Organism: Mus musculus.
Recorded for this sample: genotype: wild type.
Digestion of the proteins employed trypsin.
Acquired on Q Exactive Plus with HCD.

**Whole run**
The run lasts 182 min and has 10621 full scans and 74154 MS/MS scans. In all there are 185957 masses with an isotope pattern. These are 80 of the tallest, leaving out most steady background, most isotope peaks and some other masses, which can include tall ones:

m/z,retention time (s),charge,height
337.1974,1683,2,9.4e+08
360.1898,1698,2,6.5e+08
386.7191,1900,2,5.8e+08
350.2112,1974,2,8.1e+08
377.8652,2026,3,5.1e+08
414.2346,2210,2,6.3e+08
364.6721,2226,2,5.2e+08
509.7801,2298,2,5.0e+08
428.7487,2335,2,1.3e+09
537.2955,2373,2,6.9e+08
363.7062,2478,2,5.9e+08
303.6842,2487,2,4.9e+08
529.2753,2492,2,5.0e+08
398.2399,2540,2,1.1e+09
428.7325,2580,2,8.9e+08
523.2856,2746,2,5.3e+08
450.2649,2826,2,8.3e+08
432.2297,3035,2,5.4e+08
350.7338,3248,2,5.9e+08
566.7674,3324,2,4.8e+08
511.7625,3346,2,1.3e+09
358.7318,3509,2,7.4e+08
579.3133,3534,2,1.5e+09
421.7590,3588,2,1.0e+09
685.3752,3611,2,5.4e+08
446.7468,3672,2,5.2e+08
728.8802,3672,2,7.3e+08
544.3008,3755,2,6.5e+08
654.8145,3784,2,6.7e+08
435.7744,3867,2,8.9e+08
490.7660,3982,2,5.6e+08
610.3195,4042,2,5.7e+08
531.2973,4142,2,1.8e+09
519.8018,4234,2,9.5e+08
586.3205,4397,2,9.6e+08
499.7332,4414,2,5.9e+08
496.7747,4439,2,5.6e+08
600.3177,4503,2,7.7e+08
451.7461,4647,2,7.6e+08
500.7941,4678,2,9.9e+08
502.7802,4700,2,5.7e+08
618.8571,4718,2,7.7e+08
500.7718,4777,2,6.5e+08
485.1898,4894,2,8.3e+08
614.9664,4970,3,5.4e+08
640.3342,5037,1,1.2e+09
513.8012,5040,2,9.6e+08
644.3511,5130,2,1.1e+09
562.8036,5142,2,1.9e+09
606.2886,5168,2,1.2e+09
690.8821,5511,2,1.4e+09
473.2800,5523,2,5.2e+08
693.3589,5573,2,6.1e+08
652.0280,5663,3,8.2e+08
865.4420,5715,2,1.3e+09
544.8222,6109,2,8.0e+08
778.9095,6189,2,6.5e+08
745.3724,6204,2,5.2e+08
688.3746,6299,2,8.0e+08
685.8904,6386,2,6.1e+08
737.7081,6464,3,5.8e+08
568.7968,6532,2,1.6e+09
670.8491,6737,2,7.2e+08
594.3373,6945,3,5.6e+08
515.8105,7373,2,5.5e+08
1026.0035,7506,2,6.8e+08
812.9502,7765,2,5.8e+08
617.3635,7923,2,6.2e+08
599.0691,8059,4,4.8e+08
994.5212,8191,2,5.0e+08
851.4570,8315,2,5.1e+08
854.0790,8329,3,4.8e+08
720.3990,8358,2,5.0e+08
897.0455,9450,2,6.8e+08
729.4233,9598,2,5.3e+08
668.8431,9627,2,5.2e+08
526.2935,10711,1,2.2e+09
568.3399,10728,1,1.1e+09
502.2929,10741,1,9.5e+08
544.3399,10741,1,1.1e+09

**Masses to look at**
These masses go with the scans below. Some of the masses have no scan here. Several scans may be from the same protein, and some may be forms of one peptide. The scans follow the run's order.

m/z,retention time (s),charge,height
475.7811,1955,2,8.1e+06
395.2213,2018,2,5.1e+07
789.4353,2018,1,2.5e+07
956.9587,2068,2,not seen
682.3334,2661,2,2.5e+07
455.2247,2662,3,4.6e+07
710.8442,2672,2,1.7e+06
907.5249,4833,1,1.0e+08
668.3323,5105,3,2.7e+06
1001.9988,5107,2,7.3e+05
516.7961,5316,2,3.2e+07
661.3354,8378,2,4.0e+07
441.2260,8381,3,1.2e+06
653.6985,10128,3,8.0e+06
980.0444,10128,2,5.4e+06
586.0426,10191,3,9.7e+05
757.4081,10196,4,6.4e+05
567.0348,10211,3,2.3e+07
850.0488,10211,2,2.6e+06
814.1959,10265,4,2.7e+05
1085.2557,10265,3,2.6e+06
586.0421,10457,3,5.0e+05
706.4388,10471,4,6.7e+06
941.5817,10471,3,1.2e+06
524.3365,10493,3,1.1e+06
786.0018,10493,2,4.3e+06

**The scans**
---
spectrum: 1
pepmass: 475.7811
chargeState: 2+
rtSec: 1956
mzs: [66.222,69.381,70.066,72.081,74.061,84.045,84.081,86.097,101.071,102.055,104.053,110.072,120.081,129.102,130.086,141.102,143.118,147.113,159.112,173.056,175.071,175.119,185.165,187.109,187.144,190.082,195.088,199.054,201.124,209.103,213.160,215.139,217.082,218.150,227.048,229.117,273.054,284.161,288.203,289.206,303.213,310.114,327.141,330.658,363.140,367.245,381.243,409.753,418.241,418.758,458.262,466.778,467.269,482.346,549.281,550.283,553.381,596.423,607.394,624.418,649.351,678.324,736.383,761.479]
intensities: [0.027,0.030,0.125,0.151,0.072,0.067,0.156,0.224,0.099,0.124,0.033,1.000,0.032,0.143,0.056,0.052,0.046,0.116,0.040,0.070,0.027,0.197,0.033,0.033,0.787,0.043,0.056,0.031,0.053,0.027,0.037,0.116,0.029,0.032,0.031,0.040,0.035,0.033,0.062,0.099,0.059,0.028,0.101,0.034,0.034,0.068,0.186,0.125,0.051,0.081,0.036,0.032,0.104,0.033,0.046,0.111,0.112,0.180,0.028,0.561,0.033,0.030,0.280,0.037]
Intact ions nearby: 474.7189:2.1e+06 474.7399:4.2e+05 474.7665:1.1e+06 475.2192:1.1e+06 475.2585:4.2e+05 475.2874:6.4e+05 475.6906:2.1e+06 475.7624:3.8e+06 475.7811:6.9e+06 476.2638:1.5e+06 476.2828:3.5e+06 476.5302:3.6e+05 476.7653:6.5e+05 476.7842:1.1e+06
Assignment: RVLIAAHGN (0.98)
From: Phosphoglycerate mutase 1 (Pgam1, Q9DBJ1) (or a close relative)
Peak annotations:
- imm(H), 110.072
- b(6), 624.418
- imm(L/I), 86.097
- b(7)++, 381.243
- a(6), 596.423
- imm(V), 72.081
- b(8)++, 409.753
- b(5), 553.381
- prec-NH3++, 467.269
- y(3), 327.141
- y(2)-NH3, 173.056
- internal HG, 195.088
- y(2), 190.082
- b(7), 761.479
- internal VL, 213.160
- internal VL-CO, 185.165
- b(4), 482.346
- prec-H2O++, 466.778
- b(6)-NH3, 607.394
- y(3)-NH3, 310.114
- internal AH, 209.103

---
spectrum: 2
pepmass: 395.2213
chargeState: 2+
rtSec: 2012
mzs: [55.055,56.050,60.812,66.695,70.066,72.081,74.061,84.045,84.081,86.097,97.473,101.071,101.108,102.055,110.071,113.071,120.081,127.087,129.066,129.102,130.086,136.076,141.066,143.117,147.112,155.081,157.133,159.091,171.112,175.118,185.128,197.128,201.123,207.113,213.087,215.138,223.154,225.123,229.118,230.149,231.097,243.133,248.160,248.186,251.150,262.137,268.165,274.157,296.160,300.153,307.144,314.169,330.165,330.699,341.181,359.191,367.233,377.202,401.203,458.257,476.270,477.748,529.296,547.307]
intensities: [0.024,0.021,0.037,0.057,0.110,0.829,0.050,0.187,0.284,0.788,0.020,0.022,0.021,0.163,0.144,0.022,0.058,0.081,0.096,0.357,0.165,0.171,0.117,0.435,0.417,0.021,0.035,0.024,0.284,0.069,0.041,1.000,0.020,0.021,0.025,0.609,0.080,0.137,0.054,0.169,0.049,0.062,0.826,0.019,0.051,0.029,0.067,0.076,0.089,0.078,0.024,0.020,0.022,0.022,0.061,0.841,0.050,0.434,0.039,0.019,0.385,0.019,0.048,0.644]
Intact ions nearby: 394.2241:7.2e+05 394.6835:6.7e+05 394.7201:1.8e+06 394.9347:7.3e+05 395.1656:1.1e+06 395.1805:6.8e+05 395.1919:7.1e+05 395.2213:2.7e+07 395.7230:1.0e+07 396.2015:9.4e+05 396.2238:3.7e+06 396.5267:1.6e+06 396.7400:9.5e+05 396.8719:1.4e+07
Assignment: ELAVETK (0.99)
From: Vesicle-fusing ATPase (Nsf, P46460)
Peak annotations:
- y(3)-H2O, 359.191
- imm(V), 72.081
- y(2), 248.160
- imm(L/I), 86.097
- y(5), 547.307
- a(2), 215.138
- internal AV-CO, 143.117
- y(3), 377.202
- y(1), 147.112
- y(4), 476.270
- y(1)-H2O, 129.102
- imm(K-NH3), 84.081
- internal AV, 171.112
- imm(E-H2O), 84.045
- y(2)-H2O, 230.149
- y(1)-NH3, 130.086
- a(1), 102.055
- b(2)-H2O, 225.123
- b(3)-H2O, 296.160
- internal AVE, 300.153
- y(5)++, 274.157
- b(2), 243.133
- internal VE, 229.118
- imm(T), 74.061
- internal ET, 231.097
- y(5)-H2O, 529.296
- internal LA, 185.128
- internal AVET, 401.203
- internal LA-CO, 157.133
- internal ET-H2O, 213.087
- y(6)++, 330.699
- internal VET, 330.165
- imm(K), 101.108
- internal VE-CO, 201.123
- b(3), 314.169
- y(4)-H2O, 458.257

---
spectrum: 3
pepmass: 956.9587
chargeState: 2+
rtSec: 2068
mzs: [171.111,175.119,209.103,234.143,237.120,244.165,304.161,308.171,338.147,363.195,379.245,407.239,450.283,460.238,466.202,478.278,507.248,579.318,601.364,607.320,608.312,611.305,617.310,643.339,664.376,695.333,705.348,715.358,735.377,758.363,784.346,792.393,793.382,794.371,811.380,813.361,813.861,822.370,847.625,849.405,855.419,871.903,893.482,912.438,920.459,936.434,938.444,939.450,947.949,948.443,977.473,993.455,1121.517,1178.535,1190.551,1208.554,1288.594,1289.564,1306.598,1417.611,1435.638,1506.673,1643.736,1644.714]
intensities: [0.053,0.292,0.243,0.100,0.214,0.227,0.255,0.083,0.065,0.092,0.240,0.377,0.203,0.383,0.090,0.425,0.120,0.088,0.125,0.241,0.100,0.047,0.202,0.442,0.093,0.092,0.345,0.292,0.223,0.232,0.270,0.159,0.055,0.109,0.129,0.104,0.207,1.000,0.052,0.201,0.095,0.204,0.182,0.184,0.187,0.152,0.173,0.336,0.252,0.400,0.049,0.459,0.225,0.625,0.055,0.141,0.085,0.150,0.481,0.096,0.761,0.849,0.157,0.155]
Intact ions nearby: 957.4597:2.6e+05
Assignment: GLVHAEQGQGSGSPTGSSTR (0.99)
From: Mitochondrial potassium channel (Ccdc51, Q3URS9)
Peak annotations:
- y(17)++, 822.370
- y(16), 1506.673
- y(15), 1435.638
- y(13), 1178.535
- y(14), 1306.598
- y(11), 993.455
- b(5), 478.278
- prec-NH3++, 948.443
- b(4), 407.239
- y(7), 705.348
- y(1), 175.119
- prec-H2O++, 947.949
- internal HA, 209.103
- b(6), 607.320
- a(4), 379.245
- b(12), 1121.517
- b(7), 735.377
- y(17)-NH3++, 813.861
- y(18)++, 871.903
- a(5), 450.283
- y(9), 849.405
- b(9), 920.459
- b(8), 792.393
- y(17), 1643.736
- y(10), 936.434
- y(14)-NH3, 1289.564
- b(13), 1208.554
- y(5), 507.248
- y(17)-H2O++, 813.361
- y(15)-H2O, 1417.611
- b(15)-NH3++, 695.333
- y(3), 363.195
- internal HAEQ, 466.202
- b(14)-NH3, 1288.594
- internal VHA, 308.171
- internal HAE, 338.147
- b(13)-H2O, 1190.551
- b(2), 171.111
- b(10), 977.473

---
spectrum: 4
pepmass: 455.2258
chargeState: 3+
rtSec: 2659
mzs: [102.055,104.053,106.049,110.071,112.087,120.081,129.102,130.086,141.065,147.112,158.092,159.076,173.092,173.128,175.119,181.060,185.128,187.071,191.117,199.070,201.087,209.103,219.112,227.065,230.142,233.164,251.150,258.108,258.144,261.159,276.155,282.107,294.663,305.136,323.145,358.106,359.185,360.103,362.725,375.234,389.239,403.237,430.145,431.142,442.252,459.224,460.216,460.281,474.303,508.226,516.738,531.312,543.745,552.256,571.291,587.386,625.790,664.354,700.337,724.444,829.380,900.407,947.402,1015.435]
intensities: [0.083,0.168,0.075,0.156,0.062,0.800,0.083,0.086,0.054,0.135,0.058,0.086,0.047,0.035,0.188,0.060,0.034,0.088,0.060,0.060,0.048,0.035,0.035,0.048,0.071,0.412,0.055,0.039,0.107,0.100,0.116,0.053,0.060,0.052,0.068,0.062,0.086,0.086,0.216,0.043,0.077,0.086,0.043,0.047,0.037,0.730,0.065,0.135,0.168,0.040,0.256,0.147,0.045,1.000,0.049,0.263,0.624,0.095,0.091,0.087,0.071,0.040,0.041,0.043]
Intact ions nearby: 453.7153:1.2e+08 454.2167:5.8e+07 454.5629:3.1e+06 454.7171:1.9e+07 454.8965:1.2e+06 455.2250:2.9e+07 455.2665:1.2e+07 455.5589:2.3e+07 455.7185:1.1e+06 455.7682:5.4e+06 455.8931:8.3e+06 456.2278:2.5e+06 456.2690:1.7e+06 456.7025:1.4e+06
Assignment: LFADAEEEQRR (0.99)
From: Vesicle-fusing ATPase (Nsf, P46460)
Peak annotations:
- y(9)++, 552.256
- imm(F), 120.081
- y(7)++, 459.224
- y(10)++, 625.790
- a(2), 233.164
- y(8)++, 516.738
- y(1), 175.119
- b(2), 261.159
- y(5)-NH3, 700.337
- internal AD, 187.071
- y(5)++, 359.185
- internal AD-CO, 159.076
- imm(E), 102.055
- y(6)-NH3, 829.380
- y(3)++, 230.142
- imm(R-NH3), 112.087
- internal FA-CO, 191.117
- y(4)++, 294.663
- y(1)-NH3, 158.092
- y(4)-NH3, 571.291
- internal AE, 201.087
- internal AE-CO, 173.092
- y(9)-NH3++, 543.745
- b(9)-H2O, 1015.435
- y(7)-NH3, 900.407
- y(8)-NH3++, 508.226
- internal EQ, 258.108
- y(3)-NH3, 442.252
- internal FA, 219.112
Another precursor seems to contribute: NAHLVSLR (2+, m/z 455.27): b(3) 323.145, y(3) 375.234, y(4) 474.303, y(5) 587.386, y(6) 724.444

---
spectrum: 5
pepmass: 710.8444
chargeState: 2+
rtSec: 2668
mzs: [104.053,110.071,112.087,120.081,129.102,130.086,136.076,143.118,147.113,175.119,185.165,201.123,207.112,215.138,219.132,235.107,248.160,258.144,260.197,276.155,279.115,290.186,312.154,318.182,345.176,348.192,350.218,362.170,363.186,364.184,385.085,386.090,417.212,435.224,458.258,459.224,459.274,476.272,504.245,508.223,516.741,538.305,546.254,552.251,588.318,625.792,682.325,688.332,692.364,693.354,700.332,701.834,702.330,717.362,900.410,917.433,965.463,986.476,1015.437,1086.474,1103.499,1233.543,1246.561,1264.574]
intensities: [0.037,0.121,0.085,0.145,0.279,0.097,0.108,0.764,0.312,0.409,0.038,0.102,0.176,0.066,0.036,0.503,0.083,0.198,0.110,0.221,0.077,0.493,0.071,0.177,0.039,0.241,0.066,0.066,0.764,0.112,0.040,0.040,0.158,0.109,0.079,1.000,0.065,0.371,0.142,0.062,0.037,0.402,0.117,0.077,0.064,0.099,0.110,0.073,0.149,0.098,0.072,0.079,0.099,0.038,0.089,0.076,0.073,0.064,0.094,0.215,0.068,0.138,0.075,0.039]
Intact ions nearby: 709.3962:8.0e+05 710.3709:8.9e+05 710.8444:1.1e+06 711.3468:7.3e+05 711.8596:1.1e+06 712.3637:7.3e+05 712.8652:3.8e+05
Compared with scan 4, this peptide measures about 57.02 Da heavier. Shared peaks include scan 4's y(1), y(7)++, y(8)++, y(9)++ and y(10)++. Shifted by that mass: that scan's b(2) to 318.182.
Assignment: [Carbamidomethyl]-LFADAEEEQRR (0.75); alternatively something else (0.25)
From: Vesicle-fusing ATPase (Nsf, P46460), if the peptide is right
Peak annotations:
- y(7)++, 459.224
- a(1), 143.118
- a(2), 290.186
- y(1), 175.119
- y(9)-NH3, 1086.474
- b(2), 318.182
- imm(F), 120.081
- b(4), 504.245
- y(10)-NH3, 1233.543
- prec-NH3++, 702.330
- y(10)++, 625.792
- y(8)-NH3, 1015.437
- y(7)-NH3, 900.410
- imm(R-NH3), 112.087
- prec-H2O++, 701.834
- y(9)++, 552.251
- y(7), 917.433
- b(10), 1246.561
- y(5)-NH3, 700.332
- y(9), 1103.499
- y(3), 459.274
- y(4), 588.318
- y(8)-NH3++, 508.223
- y(5), 717.362
- y(8)++, 516.741

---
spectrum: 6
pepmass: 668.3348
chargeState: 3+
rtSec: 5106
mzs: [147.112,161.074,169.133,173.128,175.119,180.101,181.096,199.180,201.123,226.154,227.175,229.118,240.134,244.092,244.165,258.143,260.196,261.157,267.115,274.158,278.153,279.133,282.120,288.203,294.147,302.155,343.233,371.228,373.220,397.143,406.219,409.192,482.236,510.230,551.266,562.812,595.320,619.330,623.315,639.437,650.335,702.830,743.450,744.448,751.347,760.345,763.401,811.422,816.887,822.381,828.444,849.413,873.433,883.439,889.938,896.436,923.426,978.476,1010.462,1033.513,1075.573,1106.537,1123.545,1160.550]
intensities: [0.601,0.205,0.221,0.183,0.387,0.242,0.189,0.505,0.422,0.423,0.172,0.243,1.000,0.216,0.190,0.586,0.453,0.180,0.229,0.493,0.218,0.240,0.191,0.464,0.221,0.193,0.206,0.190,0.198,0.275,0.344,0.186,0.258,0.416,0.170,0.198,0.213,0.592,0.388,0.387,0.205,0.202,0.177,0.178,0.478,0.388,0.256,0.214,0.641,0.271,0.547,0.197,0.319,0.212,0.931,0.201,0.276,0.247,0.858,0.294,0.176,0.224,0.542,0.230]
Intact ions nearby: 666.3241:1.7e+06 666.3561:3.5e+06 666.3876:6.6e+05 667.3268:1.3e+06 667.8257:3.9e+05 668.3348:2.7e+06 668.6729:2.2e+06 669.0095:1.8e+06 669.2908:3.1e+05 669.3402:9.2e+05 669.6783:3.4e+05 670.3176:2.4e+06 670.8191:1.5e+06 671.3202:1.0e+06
Assignment: GSIILDSGHLSTASSSDDLK (0.99)
From: Unconventional myosin-XVIIIa (Myo18a, Q9JMH9)
Peak annotations:
- b(3)-H2O, 240.134
- y(10), 1010.462
- y(16)++, 816.887
- y(1), 147.112
- b(3), 258.143
- y(11), 1123.545
- y(7), 751.347
- y(2), 260.196
- y(15)++, 760.345
- y(17)++, 873.433
- y(9), 923.426
- internal DSGH, 397.143
- y(8), 822.381
- a(4), 343.233
- y(14)++, 702.830
- internal SGH, 282.120
- b(4), 371.228

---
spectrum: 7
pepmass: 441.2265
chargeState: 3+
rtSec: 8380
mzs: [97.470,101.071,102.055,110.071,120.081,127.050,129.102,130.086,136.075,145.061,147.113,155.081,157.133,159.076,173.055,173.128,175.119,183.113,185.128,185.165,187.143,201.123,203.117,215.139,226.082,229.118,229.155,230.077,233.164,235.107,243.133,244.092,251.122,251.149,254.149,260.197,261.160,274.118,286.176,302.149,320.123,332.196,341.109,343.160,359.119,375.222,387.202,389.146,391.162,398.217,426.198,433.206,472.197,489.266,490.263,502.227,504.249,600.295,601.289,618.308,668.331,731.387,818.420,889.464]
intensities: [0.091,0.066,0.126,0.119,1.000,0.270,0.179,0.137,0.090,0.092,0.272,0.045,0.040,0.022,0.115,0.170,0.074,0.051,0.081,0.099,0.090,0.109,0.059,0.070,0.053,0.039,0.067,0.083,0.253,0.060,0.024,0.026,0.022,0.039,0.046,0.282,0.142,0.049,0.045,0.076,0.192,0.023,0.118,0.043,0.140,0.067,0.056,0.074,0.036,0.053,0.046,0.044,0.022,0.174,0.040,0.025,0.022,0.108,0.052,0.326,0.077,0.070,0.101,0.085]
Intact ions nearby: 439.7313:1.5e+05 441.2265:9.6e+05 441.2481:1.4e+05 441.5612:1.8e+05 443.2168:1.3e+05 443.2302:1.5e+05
Assignment: GDFLASLENDIK (0.99)
From: Vesicle-fusing ATPase (Nsf, P46460)
Peak annotations:
- imm(F), 120.081
- y(5), 618.308
- y(2), 260.197
- y(1), 147.113
- internal FL-CO, 233.164
- b(3), 320.123
- y(1)-H2O, 129.102
- y(4), 489.266
- internal SL-CO, 173.128
- internal FL, 261.160
- internal END, 359.119
- y(1)-NH3, 130.086
- imm(E), 102.055
- internal END-H2O, 341.109
- b(2), 173.055
- internal SL, 201.123
- y(5)-H2O, 600.295
- y(7), 818.420
- a(2), 145.061
- y(8), 889.464
- internal ND, 230.077
- internal LA, 185.128
- internal LE-CO, 215.139
- y(6), 731.387
- y(3), 375.222
- internal EN-H2O, 226.082
- internal SL-H2O, 183.113
- b(4), 433.206
- internal NDI, 343.160
- internal LA-CO, 157.133
- internal DI, 229.118
- internal EN, 244.092
- internal LE, 243.133
- internal FLA, 332.196
- internal AS, 159.076
- b(5), 504.249

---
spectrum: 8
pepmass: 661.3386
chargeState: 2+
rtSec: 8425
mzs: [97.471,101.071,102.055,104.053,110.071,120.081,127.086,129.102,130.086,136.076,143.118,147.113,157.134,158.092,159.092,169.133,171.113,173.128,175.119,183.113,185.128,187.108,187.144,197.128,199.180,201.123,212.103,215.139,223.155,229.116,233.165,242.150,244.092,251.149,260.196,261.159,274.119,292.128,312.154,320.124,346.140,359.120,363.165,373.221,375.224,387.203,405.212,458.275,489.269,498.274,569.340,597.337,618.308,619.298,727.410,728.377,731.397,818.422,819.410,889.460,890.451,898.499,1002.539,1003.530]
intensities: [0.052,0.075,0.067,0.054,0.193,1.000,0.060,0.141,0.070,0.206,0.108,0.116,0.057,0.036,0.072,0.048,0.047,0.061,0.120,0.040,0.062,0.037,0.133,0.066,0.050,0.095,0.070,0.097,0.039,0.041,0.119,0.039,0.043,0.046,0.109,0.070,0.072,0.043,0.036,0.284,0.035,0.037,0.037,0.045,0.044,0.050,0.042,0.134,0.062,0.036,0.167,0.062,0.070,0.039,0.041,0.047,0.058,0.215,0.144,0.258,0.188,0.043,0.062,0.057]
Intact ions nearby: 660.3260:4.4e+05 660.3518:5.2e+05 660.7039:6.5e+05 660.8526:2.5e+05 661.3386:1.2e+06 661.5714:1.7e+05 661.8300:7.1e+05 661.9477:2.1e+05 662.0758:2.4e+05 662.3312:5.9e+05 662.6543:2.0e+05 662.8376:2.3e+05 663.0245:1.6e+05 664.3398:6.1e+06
Same neutral mass as scan 7, in a different charge state. Shared peaks include that scan's y(1), y(2), y(3), y(4), y(5), y(6), y(7) and y(8).
Assignment: GDFLASLENDIK (0.99)
From: Vesicle-fusing ATPase (Nsf, P46460)
Peak annotations:
- imm(F), 120.081
- b(3), 320.124
- y(8), 889.460
- y(7), 818.422
- y(1)-H2O, 129.102
- y(1), 147.113
- y(2), 260.196
- y(1)-NH3, 130.086
- y(5), 618.308
- imm(E), 102.055
- y(4), 489.269
- y(9), 1002.539
- y(6), 731.397
- y(3), 375.224
- a(3), 292.128
- internal END, 359.120

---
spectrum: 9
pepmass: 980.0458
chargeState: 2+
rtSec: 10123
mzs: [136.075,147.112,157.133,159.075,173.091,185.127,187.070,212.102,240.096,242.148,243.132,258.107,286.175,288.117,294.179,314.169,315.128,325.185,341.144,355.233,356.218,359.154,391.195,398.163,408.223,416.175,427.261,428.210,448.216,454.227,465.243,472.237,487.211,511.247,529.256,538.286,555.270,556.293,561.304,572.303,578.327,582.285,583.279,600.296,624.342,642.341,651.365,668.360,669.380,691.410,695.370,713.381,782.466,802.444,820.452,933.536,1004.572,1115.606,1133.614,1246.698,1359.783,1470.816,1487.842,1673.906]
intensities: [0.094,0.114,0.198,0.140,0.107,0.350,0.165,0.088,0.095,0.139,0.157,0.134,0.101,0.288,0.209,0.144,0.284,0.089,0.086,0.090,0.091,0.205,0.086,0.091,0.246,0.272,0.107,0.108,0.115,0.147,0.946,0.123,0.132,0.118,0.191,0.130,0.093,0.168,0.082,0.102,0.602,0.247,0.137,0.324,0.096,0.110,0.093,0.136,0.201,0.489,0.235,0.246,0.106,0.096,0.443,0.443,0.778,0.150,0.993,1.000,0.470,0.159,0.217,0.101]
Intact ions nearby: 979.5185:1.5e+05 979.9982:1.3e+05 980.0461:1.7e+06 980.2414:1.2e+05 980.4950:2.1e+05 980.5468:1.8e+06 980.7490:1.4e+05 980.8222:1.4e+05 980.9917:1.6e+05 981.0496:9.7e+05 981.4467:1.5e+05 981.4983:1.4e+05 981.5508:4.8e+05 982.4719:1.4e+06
Assignment: IATGEQLLEALELLGNFK (0.99)
From: Vesicle-fusing ATPase (Nsf, P46460)
Peak annotations:
- y(11), 1246.698
- y(10), 1133.614
- y(4), 465.243
- y(9), 1004.572
- y(5), 578.327
- y(6), 691.410
- y(12), 1359.783
- y(7), 820.452
- y(8), 933.536
- b(2), 185.127
- b(6), 600.296
- internal TGE, 288.117
- internal GEQ, 315.128
- internal TGEQ, 416.175
- b(6)-H2O, 582.285
- b(7), 713.381
- y(3), 408.223
- b(7)-H2O, 695.370
- y(13), 1487.842
- y(2), 294.179
- internal ATGE, 359.154
- a(2), 157.133
- internal GE, 187.070
- y(13)-NH3, 1470.816
- internal LE, 243.132
- y(10)-H2O, 1115.606
- b(5)-H2O, 454.227
- internal LEA, 314.169
- internal TG, 159.075
- internal QL, 242.148
- internal EQ, 258.107
- b(5), 472.237
- y(4)-NH3, 448.216
- y(1), 147.112
- internal GEQL, 428.210
- internal AT, 173.091
- a(6), 572.303
- b(3), 286.175
- y(15), 1673.906
- y(7)-H2O, 802.444
- internal EQ-H2O, 240.096
- internal LLE, 356.218
- internal QLL, 355.233
- b(4)-H2O, 325.185
- y(3)-NH3, 391.195
- y(5)-NH3, 561.304

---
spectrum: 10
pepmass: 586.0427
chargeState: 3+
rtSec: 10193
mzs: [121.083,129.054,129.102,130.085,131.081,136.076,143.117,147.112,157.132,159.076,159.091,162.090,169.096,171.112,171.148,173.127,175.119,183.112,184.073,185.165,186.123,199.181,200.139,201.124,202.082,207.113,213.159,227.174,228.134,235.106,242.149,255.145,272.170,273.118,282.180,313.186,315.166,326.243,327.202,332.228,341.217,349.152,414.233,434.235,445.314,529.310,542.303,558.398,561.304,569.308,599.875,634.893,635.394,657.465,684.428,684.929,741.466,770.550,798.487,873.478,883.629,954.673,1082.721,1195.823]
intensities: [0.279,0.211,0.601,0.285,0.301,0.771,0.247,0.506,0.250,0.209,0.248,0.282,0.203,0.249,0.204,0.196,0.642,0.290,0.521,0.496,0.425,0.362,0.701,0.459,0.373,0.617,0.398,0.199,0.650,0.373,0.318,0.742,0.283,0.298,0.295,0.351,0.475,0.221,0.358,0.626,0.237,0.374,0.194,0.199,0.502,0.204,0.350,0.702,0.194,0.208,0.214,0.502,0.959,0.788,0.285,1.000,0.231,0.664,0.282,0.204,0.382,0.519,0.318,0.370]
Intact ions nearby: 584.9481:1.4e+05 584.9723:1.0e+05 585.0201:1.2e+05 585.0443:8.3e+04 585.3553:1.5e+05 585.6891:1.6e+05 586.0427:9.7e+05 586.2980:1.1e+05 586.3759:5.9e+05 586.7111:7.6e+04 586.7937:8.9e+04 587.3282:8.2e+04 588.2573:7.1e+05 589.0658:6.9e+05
Assignment: FSNLVLQALLVLLK[Carbamidomethyl]K (0.90)
From: Vesicle-fusing ATPase (Nsf, P46460)
Peak annotations:
- y(5), 657.465
- y(4), 558.398
- y(6), 770.550
- y(2), 332.228
- a(2), 207.113
- y(1)-H2O, 129.102
- y(8), 954.673
- y(1), 147.112
- y(3), 445.314
- internal SNL, 315.166
- y(7), 883.629
- b(3), 349.152
- b(2), 235.106
- y(10), 1195.823
- internal NLV, 327.202
- internal LQA, 313.186
- y(9), 1082.721
- y(1)-NH3, 130.085
- internal VLQ, 341.217
- internal LVL, 326.243
- b(8), 873.478
- b(5), 561.304
- internal SNLV, 414.233

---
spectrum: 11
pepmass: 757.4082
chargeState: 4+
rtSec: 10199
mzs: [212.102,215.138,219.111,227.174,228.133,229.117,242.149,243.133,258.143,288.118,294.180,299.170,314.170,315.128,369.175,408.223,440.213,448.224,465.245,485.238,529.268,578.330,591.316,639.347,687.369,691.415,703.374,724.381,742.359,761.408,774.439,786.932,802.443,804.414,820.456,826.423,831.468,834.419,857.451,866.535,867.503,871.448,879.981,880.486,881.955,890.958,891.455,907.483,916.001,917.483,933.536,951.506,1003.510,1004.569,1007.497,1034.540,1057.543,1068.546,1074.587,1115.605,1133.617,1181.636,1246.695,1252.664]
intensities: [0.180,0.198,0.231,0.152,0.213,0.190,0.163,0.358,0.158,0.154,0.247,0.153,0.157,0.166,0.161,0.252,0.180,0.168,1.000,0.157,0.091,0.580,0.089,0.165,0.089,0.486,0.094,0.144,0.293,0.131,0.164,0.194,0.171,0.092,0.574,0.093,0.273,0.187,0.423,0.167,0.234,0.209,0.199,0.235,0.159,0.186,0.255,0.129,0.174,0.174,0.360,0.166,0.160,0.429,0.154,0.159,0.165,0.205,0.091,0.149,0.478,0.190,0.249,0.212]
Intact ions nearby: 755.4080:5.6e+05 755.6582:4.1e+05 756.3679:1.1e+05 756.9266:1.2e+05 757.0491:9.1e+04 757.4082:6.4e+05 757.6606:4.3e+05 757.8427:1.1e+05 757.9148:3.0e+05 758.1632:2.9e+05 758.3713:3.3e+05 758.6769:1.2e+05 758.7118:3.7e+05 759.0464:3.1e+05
Relative to scan 9, this peptide measures about 1067.53 Da heavier. Recurring here: that scan's y(4), y(5), y(6), y(7), y(8), y(9), y(10) and y(11). Moved by the same mass: scan 9's b(2) to 1252.664 (b(12) here).
Assignment: AFSTTIHVPNIATGEQLLEALELLGNFK (0.99)
From: Vesicle-fusing ATPase (Nsf, P46460)
Peak annotations:
- y(4), 465.245
- y(5), 578.330
- y(7), 820.456
- y(6), 691.415
- y(10), 1133.617
- y(9), 1004.569
- b(8), 857.451
- y(8), 933.536
- internal LE, 243.133
- b(17)++ isotope, 891.455
- y(3), 408.223
- y(11), 1246.695
- y(2), 294.180
- b(2), 219.111
- internal NI, 228.133
- b(12), 1252.664
- b(10), 1068.546
- internal TI, 215.138
- b(11), 1181.636
- b(16)++, 834.419
- b(17)++, 890.958
- internal PN, 212.102
- y(7)-H2O, 802.443
- y(4)-NH3, 448.224
- internal GEQ, 315.128
- internal QL, 242.149
- b(19)-NH3++, 1003.510
- b(17)-H2O++, 881.955
- internal LEA, 314.170
- internal TGE, 288.118
- internal NIA, 299.170
- internal LL, 227.174
- y(10)-H2O, 1115.605
- b(11)++, 591.316

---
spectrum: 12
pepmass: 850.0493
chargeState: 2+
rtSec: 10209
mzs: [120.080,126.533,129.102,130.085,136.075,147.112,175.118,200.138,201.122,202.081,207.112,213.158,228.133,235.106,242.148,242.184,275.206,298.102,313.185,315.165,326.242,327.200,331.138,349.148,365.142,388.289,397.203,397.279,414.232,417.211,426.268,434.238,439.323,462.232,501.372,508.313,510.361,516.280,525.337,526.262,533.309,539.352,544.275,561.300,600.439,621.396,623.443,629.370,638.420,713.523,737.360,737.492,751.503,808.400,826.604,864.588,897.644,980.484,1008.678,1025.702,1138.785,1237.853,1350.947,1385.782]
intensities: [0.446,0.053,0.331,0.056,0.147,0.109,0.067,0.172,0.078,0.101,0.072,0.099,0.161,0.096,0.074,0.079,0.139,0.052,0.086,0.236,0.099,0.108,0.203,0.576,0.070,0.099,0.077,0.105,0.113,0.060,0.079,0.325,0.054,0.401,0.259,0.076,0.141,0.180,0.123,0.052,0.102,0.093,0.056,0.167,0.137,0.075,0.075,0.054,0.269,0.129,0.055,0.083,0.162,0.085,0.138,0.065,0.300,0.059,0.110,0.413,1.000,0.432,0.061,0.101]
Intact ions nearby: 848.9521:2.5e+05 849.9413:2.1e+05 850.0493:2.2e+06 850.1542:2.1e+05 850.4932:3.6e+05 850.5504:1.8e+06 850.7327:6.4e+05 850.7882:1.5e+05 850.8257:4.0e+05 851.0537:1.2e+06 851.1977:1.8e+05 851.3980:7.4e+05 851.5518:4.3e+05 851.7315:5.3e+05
Relative to scan 10, the neutral mass is about 57.02 Da lighter. Shared peaks include that scan's b(2), b(3), b(5) and y(1). Shifted by that mass: scan 10's y(2) to 275.206, y(3) to 388.289, y(4) to 501.372, y(5) to 600.439, y(6) to 713.523.
Assignment: FSNLVLQALLVLLKK (0.99)
From: Vesicle-fusing ATPase (Nsf, P46460)
Peak annotations:
- y(10), 1138.785
- b(3), 349.148
- imm(F), 120.080
- y(11), 1237.853
- y(9), 1025.702
- b(4), 462.232
- y(1)-H2O, 129.102
- a(4), 434.238
- y(8), 897.644
- y(4), 501.372
- internal SNL, 315.165
- b(3)-H2O, 331.138
- internal NL-CO, 200.138
- b(5), 561.300
- internal NL, 228.133
- y(2), 275.206
- y(7), 826.604
- y(5), 600.439
- y(6), 713.523
- internal SNLV, 414.232
- y(9)-NH3, 1008.678
- y(1), 147.112
- internal NLV, 327.200
- internal ALLV, 397.279
- internal SN, 202.081
- y(3), 388.289
- internal LV, 213.158
- internal LVL, 326.242
- b(2), 235.106
- internal LQA, 313.185
- internal LK, 242.184
- internal LQAL, 426.268
- internal LQ, 242.148
- a(2), 207.112
- y(12), 1350.947
- y(1)-NH3, 130.085
- b(5)-NH3, 544.275
- internal LLVL, 439.323

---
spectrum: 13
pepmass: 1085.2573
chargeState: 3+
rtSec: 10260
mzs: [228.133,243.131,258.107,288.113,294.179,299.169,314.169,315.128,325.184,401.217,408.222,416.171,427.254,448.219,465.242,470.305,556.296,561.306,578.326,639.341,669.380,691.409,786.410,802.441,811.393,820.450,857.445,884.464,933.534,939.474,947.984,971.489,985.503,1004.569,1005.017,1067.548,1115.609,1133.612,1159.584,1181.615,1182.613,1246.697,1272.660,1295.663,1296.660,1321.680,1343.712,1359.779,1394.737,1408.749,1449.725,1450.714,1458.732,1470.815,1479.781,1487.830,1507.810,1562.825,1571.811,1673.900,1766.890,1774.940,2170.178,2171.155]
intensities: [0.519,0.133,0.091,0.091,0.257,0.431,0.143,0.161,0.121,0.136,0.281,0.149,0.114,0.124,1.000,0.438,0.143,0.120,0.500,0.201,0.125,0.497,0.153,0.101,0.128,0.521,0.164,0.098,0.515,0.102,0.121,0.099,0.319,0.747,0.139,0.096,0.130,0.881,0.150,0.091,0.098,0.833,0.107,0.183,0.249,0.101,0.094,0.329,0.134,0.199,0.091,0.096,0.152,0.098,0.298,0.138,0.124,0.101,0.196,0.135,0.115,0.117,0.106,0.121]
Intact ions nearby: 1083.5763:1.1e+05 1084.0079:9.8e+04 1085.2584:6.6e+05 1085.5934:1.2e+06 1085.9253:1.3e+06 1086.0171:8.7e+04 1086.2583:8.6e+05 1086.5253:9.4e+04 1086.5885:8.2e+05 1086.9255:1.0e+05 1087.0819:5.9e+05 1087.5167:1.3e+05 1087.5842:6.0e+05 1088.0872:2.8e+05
Relative to scan 11, the neutral mass is about 227.15 Da heavier. Recurring here: that scan's y(4), y(5), y(6), y(7), y(8), y(9), y(10) and y(11). Moved by the same mass, divided by the ion's charge: that scan's b(12) to 1479.781 (b(14) here), b(16)++ to 947.984 (b(18)++ here).
Assignment: LNAFSTTIHVPNIATGEQLLEALELLGNFK (0.99)
From: Vesicle-fusing ATPase (Nsf, P46460)
Peak annotations:
- y(4), 465.242
- y(10), 1133.612
- y(11), 1246.697
- y(9), 1004.569
- y(7), 820.450
- b(2), 228.133
- y(8), 933.534
- y(5), 578.326
- y(6), 691.409
- b(3), 299.169
- y(12), 1359.779
- b(9), 985.503
- b(14), 1479.781
- y(3), 408.222
- y(2), 294.179
- b(12) isotope, 1296.660
- b(13), 1408.749
- b(12), 1295.663
- internal GEQ, 315.128
- internal TGEQ, 416.171
- internal LEA, 314.169
- y(13), 1487.830
- y(15), 1673.900
- internal LE, 243.131
- y(10)-H2O, 1115.609
- y(4)-NH3, 448.219
- b(18)++, 947.984
- internal PNI, 325.184
- y(16), 1774.940
- b(17), 1766.890
- internal LLEA, 427.254
- y(20), 2170.178
- b(18)-NH3++, 939.474
- y(7)-H2O, 802.441
- b(15)-H2O, 1562.825
- y(13)-NH3, 1470.815
- b(11) isotope, 1182.613
- b(10)-NH3, 1067.548
- internal EQ, 258.107
- b(11), 1181.615

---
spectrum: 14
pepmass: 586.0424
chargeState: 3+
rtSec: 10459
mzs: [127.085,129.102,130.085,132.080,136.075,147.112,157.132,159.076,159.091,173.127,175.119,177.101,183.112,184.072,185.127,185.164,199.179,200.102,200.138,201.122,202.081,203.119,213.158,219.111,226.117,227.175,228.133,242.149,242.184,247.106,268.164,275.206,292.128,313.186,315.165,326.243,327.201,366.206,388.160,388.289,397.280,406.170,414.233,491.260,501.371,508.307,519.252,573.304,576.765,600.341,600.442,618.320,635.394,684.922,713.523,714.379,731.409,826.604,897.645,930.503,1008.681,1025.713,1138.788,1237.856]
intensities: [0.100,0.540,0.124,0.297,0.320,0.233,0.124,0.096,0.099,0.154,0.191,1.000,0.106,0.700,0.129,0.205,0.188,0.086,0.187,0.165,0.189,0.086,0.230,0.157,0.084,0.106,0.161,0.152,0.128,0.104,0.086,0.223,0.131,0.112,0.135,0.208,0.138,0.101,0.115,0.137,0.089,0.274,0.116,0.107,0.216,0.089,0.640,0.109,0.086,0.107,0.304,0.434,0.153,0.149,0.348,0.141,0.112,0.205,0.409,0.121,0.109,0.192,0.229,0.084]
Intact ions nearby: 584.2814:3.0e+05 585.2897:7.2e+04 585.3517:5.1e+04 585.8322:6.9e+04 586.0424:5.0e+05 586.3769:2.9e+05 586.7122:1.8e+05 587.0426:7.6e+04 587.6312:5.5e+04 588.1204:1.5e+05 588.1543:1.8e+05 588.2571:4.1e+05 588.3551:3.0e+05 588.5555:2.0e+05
Relative to scan 12, this peptide measures about 57.02 Da heavier. Recurring here: that scan's y(4), y(5), y(6), y(7), y(8), y(9), y(10) and y(11). Moved by the same mass: that scan's b(2) to 292.128, b(3) to 406.170, b(4) to 519.252, b(5) to 618.320.
Assignment: [Carbamidomethyl]-FSNLVLQALLVLLKK (0.75); alternatively something else (0.25)
From: Vesicle-fusing ATPase (Nsf, P46460), if the peptide is right
Peak annotations:
- a(1), 177.101
- internal SN-H2O, 184.072
- b(4), 519.252
- y(1)-H2O, 129.102
- b(5), 618.320
- y(8), 897.645
- y(6), 713.523
- y(5), 600.442
- b(3), 406.170
- y(1), 147.112
- internal LV, 213.158
- y(10), 1138.788
- y(2), 275.206
- y(4), 501.371
- internal LVL, 326.243
- internal LV-CO, 185.164
- y(7), 826.604
- y(9), 1025.713
- internal SN, 202.081
- internal LL-CO, 199.179
- internal NL-CO, 200.138
- internal NL, 228.133
- internal LQ, 242.149
- b(6)-NH3, 714.379
- internal NLV, 327.201
- y(3), 388.289
- internal SNL, 315.165
- b(2), 292.128
- internal AL, 185.127
- internal LK, 242.184
- internal AL-CO, 157.132
- y(1)-NH3, 130.085
- b(8), 930.503
- internal SNLV, 414.233
- b(3)-H2O, 388.160
- internal LQA, 313.186
- b(6), 731.409
- y(9)-NH3, 1008.681
- a(4), 491.260
- internal LL, 227.175
- internal ALLV, 397.280
- internal QA, 200.102
- y(11), 1237.856

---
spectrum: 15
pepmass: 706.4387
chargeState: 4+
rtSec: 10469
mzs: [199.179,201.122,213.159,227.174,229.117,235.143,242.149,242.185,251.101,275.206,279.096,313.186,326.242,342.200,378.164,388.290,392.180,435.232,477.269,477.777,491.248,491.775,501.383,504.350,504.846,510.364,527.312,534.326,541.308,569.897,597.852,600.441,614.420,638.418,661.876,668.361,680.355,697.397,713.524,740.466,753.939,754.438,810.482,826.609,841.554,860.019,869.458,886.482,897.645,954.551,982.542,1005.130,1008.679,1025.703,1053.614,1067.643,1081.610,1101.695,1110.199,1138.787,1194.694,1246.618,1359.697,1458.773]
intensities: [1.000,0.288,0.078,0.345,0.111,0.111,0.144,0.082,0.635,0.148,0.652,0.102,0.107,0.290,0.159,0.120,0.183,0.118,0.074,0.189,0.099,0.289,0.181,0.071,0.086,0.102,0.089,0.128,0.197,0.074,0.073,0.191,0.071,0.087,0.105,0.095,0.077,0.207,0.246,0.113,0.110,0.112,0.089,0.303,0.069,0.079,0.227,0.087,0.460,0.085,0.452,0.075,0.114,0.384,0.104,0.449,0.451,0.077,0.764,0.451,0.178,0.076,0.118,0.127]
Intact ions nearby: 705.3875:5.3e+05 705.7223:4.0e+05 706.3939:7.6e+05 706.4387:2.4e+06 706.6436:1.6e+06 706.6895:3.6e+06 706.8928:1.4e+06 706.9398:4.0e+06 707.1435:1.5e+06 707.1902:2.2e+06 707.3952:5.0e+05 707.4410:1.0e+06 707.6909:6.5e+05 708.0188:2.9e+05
Compared with scan 12, this peptide measures about 1123.64 Da heavier. Recurring here: that scan's y(2), y(3), y(5), y(6), y(7), y(8), y(9) and y(10).
Assignment: LLDYVPIGPRFSNLVLQALLVLLKK (0.99)
From: Vesicle-fusing ATPase (Nsf, P46460)
Peak annotations:
- a(2), 199.179
- y(20)++, 1110.199
- internal DY, 279.096
- internal DY-CO, 251.101
- y(8), 897.645
- y(10), 1138.787
- y(9), 1025.703
- b(2), 227.174
- y(7), 826.609
- b(3), 342.200
- internal LD-CO, 201.122
- y(6), 713.524
- y(5), 600.441
- internal LDY, 392.180
- internal DYV, 378.164
- y(2), 275.206
- internal LQ, 242.149
- y(3), 388.290
- y(9)-NH3, 1008.679
- y(20)+++, 740.466
- internal LD, 229.117
- internal LVL, 326.242
- internal LQA, 313.186
- internal LDYV, 491.248
- y(9)-NH3++, 504.846
- internal LK, 242.185
- internal LV, 213.159
- y(20)-NH3++, 1101.695
- y(18)++, 1005.130
- y(10)++, 569.897

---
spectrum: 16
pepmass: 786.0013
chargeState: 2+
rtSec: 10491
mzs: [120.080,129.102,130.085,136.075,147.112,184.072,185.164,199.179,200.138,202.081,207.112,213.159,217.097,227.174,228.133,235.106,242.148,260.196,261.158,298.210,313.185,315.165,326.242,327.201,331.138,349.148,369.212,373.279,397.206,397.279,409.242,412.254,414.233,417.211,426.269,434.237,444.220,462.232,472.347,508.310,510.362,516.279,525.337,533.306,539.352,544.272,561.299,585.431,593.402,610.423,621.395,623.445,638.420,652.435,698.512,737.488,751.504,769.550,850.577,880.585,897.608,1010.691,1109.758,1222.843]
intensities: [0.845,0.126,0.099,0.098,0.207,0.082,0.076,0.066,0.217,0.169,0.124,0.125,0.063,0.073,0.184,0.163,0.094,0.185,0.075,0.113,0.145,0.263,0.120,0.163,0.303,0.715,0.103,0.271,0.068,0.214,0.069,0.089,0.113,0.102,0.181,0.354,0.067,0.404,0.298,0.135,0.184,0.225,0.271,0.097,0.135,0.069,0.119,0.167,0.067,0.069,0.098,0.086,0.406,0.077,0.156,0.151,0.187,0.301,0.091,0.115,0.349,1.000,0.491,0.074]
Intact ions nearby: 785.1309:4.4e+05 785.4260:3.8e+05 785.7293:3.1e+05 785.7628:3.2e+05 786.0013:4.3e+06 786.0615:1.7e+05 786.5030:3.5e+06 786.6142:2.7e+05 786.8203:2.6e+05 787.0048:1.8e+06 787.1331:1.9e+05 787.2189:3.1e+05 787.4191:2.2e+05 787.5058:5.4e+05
Relative to scan 12, this peptide measures about 128.10 Da lighter. Shared peaks include scan 12's b(2), b(3), b(4), b(5) and y(1). Moved by the same mass: scan 12's y(3) to 260.196 (y(2) here), y(4) to 373.279 (y(3) here), y(5) to 472.347 (y(4) here), y(6) to 585.431 (y(5) here), y(7) to 698.512 (y(6) here).
Assignment: FSNLVLQALLVLLK (0.99)
From: Vesicle-fusing ATPase (Nsf, P46460)
Peak annotations:
- y(9), 1010.691
- imm(F), 120.080
- b(3), 349.148
- y(10), 1109.758
- b(4), 462.232
- a(4), 434.237
- y(8), 897.608
- b(3)-H2O, 331.138
- y(7), 769.550
- y(4), 472.347
- y(3), 373.279
- internal SNL, 315.165
- internal NL-CO, 200.138
- internal ALLV, 397.279
- y(1), 147.112
- y(2), 260.196
- internal NL, 228.133
- internal LQAL, 426.269
- internal SN, 202.081
- y(5), 585.431
- b(2), 235.106
- internal NLV, 327.201
- y(6), 698.512
- internal LQA, 313.185
- y(1)-H2O, 129.102
- internal LV, 213.159
- a(2), 207.112
- internal LVL, 326.242
- b(5), 561.299
- y(8)-NH3, 880.585
- internal ALL, 298.210
- internal SNLV, 414.233
- y(1)-NH3, 130.085
- a(5), 533.306
- internal LQ, 242.148
- internal VLQA, 412.254
- internal SN-H2O, 184.072
- internal LV-CO, 185.164
- y(11), 1222.843
- internal LL, 227.174
- b(5)-NH3, 544.272
- b(4)-H2O, 444.220
- internal LL-CO, 199.179
- b(2)-H2O, 217.097

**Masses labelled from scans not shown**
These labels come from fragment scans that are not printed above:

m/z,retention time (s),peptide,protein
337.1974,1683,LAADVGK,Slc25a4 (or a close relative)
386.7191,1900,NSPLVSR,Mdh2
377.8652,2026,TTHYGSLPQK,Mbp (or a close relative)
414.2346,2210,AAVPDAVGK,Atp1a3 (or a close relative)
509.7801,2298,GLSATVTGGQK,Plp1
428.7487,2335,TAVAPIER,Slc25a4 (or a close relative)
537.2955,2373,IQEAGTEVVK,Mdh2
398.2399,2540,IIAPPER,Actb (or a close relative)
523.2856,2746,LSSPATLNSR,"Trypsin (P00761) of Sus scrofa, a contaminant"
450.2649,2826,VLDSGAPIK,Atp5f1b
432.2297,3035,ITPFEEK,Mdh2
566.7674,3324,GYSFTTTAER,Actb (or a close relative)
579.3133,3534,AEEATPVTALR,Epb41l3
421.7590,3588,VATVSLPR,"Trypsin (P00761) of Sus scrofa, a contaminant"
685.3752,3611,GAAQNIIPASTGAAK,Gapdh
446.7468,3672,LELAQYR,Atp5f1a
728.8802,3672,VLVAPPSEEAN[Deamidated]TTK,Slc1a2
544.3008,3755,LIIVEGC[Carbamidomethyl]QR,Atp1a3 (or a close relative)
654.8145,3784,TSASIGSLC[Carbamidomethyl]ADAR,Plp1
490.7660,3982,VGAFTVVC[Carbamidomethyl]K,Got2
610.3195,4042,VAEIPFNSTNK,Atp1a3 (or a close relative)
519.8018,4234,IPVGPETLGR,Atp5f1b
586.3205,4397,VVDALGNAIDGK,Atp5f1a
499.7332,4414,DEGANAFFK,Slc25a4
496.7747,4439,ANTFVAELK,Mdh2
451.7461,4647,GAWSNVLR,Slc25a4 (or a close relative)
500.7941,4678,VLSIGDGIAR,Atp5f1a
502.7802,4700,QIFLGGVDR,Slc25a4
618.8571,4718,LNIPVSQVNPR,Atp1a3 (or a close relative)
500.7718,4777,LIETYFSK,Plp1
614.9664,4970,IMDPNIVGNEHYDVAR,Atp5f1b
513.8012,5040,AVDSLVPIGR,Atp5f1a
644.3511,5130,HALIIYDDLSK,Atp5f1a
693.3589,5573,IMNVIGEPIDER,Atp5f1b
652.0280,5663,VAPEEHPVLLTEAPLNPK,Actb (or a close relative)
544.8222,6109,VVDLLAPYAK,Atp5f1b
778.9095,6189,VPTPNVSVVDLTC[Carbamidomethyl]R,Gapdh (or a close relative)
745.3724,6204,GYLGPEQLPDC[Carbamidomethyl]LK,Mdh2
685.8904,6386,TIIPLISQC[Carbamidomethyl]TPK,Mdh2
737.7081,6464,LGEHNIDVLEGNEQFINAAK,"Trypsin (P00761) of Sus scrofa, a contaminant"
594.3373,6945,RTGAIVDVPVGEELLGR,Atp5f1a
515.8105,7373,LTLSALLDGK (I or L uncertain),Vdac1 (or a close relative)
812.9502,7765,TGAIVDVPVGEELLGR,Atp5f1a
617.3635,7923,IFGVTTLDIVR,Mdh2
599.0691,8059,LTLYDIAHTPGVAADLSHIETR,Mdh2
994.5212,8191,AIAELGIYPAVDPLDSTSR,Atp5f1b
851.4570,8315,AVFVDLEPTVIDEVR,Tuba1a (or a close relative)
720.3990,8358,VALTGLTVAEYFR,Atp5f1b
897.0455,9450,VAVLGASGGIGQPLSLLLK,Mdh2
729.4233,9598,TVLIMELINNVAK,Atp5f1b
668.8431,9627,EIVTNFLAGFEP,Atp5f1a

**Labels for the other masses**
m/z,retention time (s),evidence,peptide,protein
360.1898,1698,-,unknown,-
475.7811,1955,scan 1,RVLIAAHGN,Pgam1 (or a close relative)
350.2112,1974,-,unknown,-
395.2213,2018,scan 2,ELAVETK,Nsf
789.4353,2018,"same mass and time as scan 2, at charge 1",ELAVETK,Nsf
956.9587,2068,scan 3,GLVHAEQGQGSGSPTGSSTR,Ccdc51
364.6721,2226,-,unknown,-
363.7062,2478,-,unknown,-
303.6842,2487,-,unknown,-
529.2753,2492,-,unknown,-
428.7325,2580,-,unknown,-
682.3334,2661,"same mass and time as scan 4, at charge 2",LFADAEEEQRR,Nsf
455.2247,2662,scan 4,LFADAEEEQRR,Nsf
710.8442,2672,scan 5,[Carbamidomethyl]-LFADAEEEQRR (uncertain),"Nsf, if the peptide is right"
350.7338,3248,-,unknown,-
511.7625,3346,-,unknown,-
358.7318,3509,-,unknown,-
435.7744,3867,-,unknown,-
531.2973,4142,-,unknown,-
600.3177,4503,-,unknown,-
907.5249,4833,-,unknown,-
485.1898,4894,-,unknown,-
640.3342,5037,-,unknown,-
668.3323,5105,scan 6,GSIILDSGHLSTASSSDDLK,Myo18a
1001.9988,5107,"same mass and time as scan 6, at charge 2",GSIILDSGHLSTASSSDDLK,Myo18a
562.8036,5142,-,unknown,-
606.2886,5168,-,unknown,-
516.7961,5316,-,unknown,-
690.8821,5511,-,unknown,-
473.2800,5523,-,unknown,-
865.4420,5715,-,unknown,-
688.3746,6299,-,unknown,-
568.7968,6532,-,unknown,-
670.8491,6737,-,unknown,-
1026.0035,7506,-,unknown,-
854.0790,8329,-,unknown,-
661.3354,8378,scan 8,GDFLASLENDIK,Nsf
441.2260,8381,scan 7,GDFLASLENDIK,Nsf
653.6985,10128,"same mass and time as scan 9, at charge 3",IATGEQLLEALELLGNFK,Nsf
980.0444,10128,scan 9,IATGEQLLEALELLGNFK,Nsf
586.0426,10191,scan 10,FSNLVLQALLVLLK[Carbamidomethyl]K,Nsf
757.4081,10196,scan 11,AFSTTIHVPNIATGEQLLEALELLGNFK,Nsf
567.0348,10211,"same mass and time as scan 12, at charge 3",FSNLVLQALLVLLKK,Nsf
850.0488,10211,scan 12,FSNLVLQALLVLLKK,Nsf
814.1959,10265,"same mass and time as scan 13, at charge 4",LNAFSTTIHVPNIATGEQLLEALELLGNFK,Nsf
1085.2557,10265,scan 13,LNAFSTTIHVPNIATGEQLLEALELLGNFK,Nsf
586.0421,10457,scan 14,[Carbamidomethyl]-FSNLVLQALLVLLKK (uncertain),"Nsf, if the peptide is right"
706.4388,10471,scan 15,LLDYVPIGPRFSNLVLQALLVLLKK,Nsf
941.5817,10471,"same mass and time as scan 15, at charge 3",LLDYVPIGPRFSNLVLQALLVLLKK,Nsf
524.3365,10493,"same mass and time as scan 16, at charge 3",FSNLVLQALLVLLK,Nsf
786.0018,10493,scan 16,FSNLVLQALLVLLK,Nsf
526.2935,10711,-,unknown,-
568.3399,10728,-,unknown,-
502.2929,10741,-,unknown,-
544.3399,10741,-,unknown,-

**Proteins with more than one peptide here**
- Scans 2, 4, 7, 8, 9, 10, 11, 12, 13, 15 and 16: 9 peptides of Vesicle-fusing ATPase (Nsf, P46460). These scans cover residues 305-315, 428-434, 478-489, 608-632 and 658-687 of its 744 residues. Scans 5 and 14 may belong here too.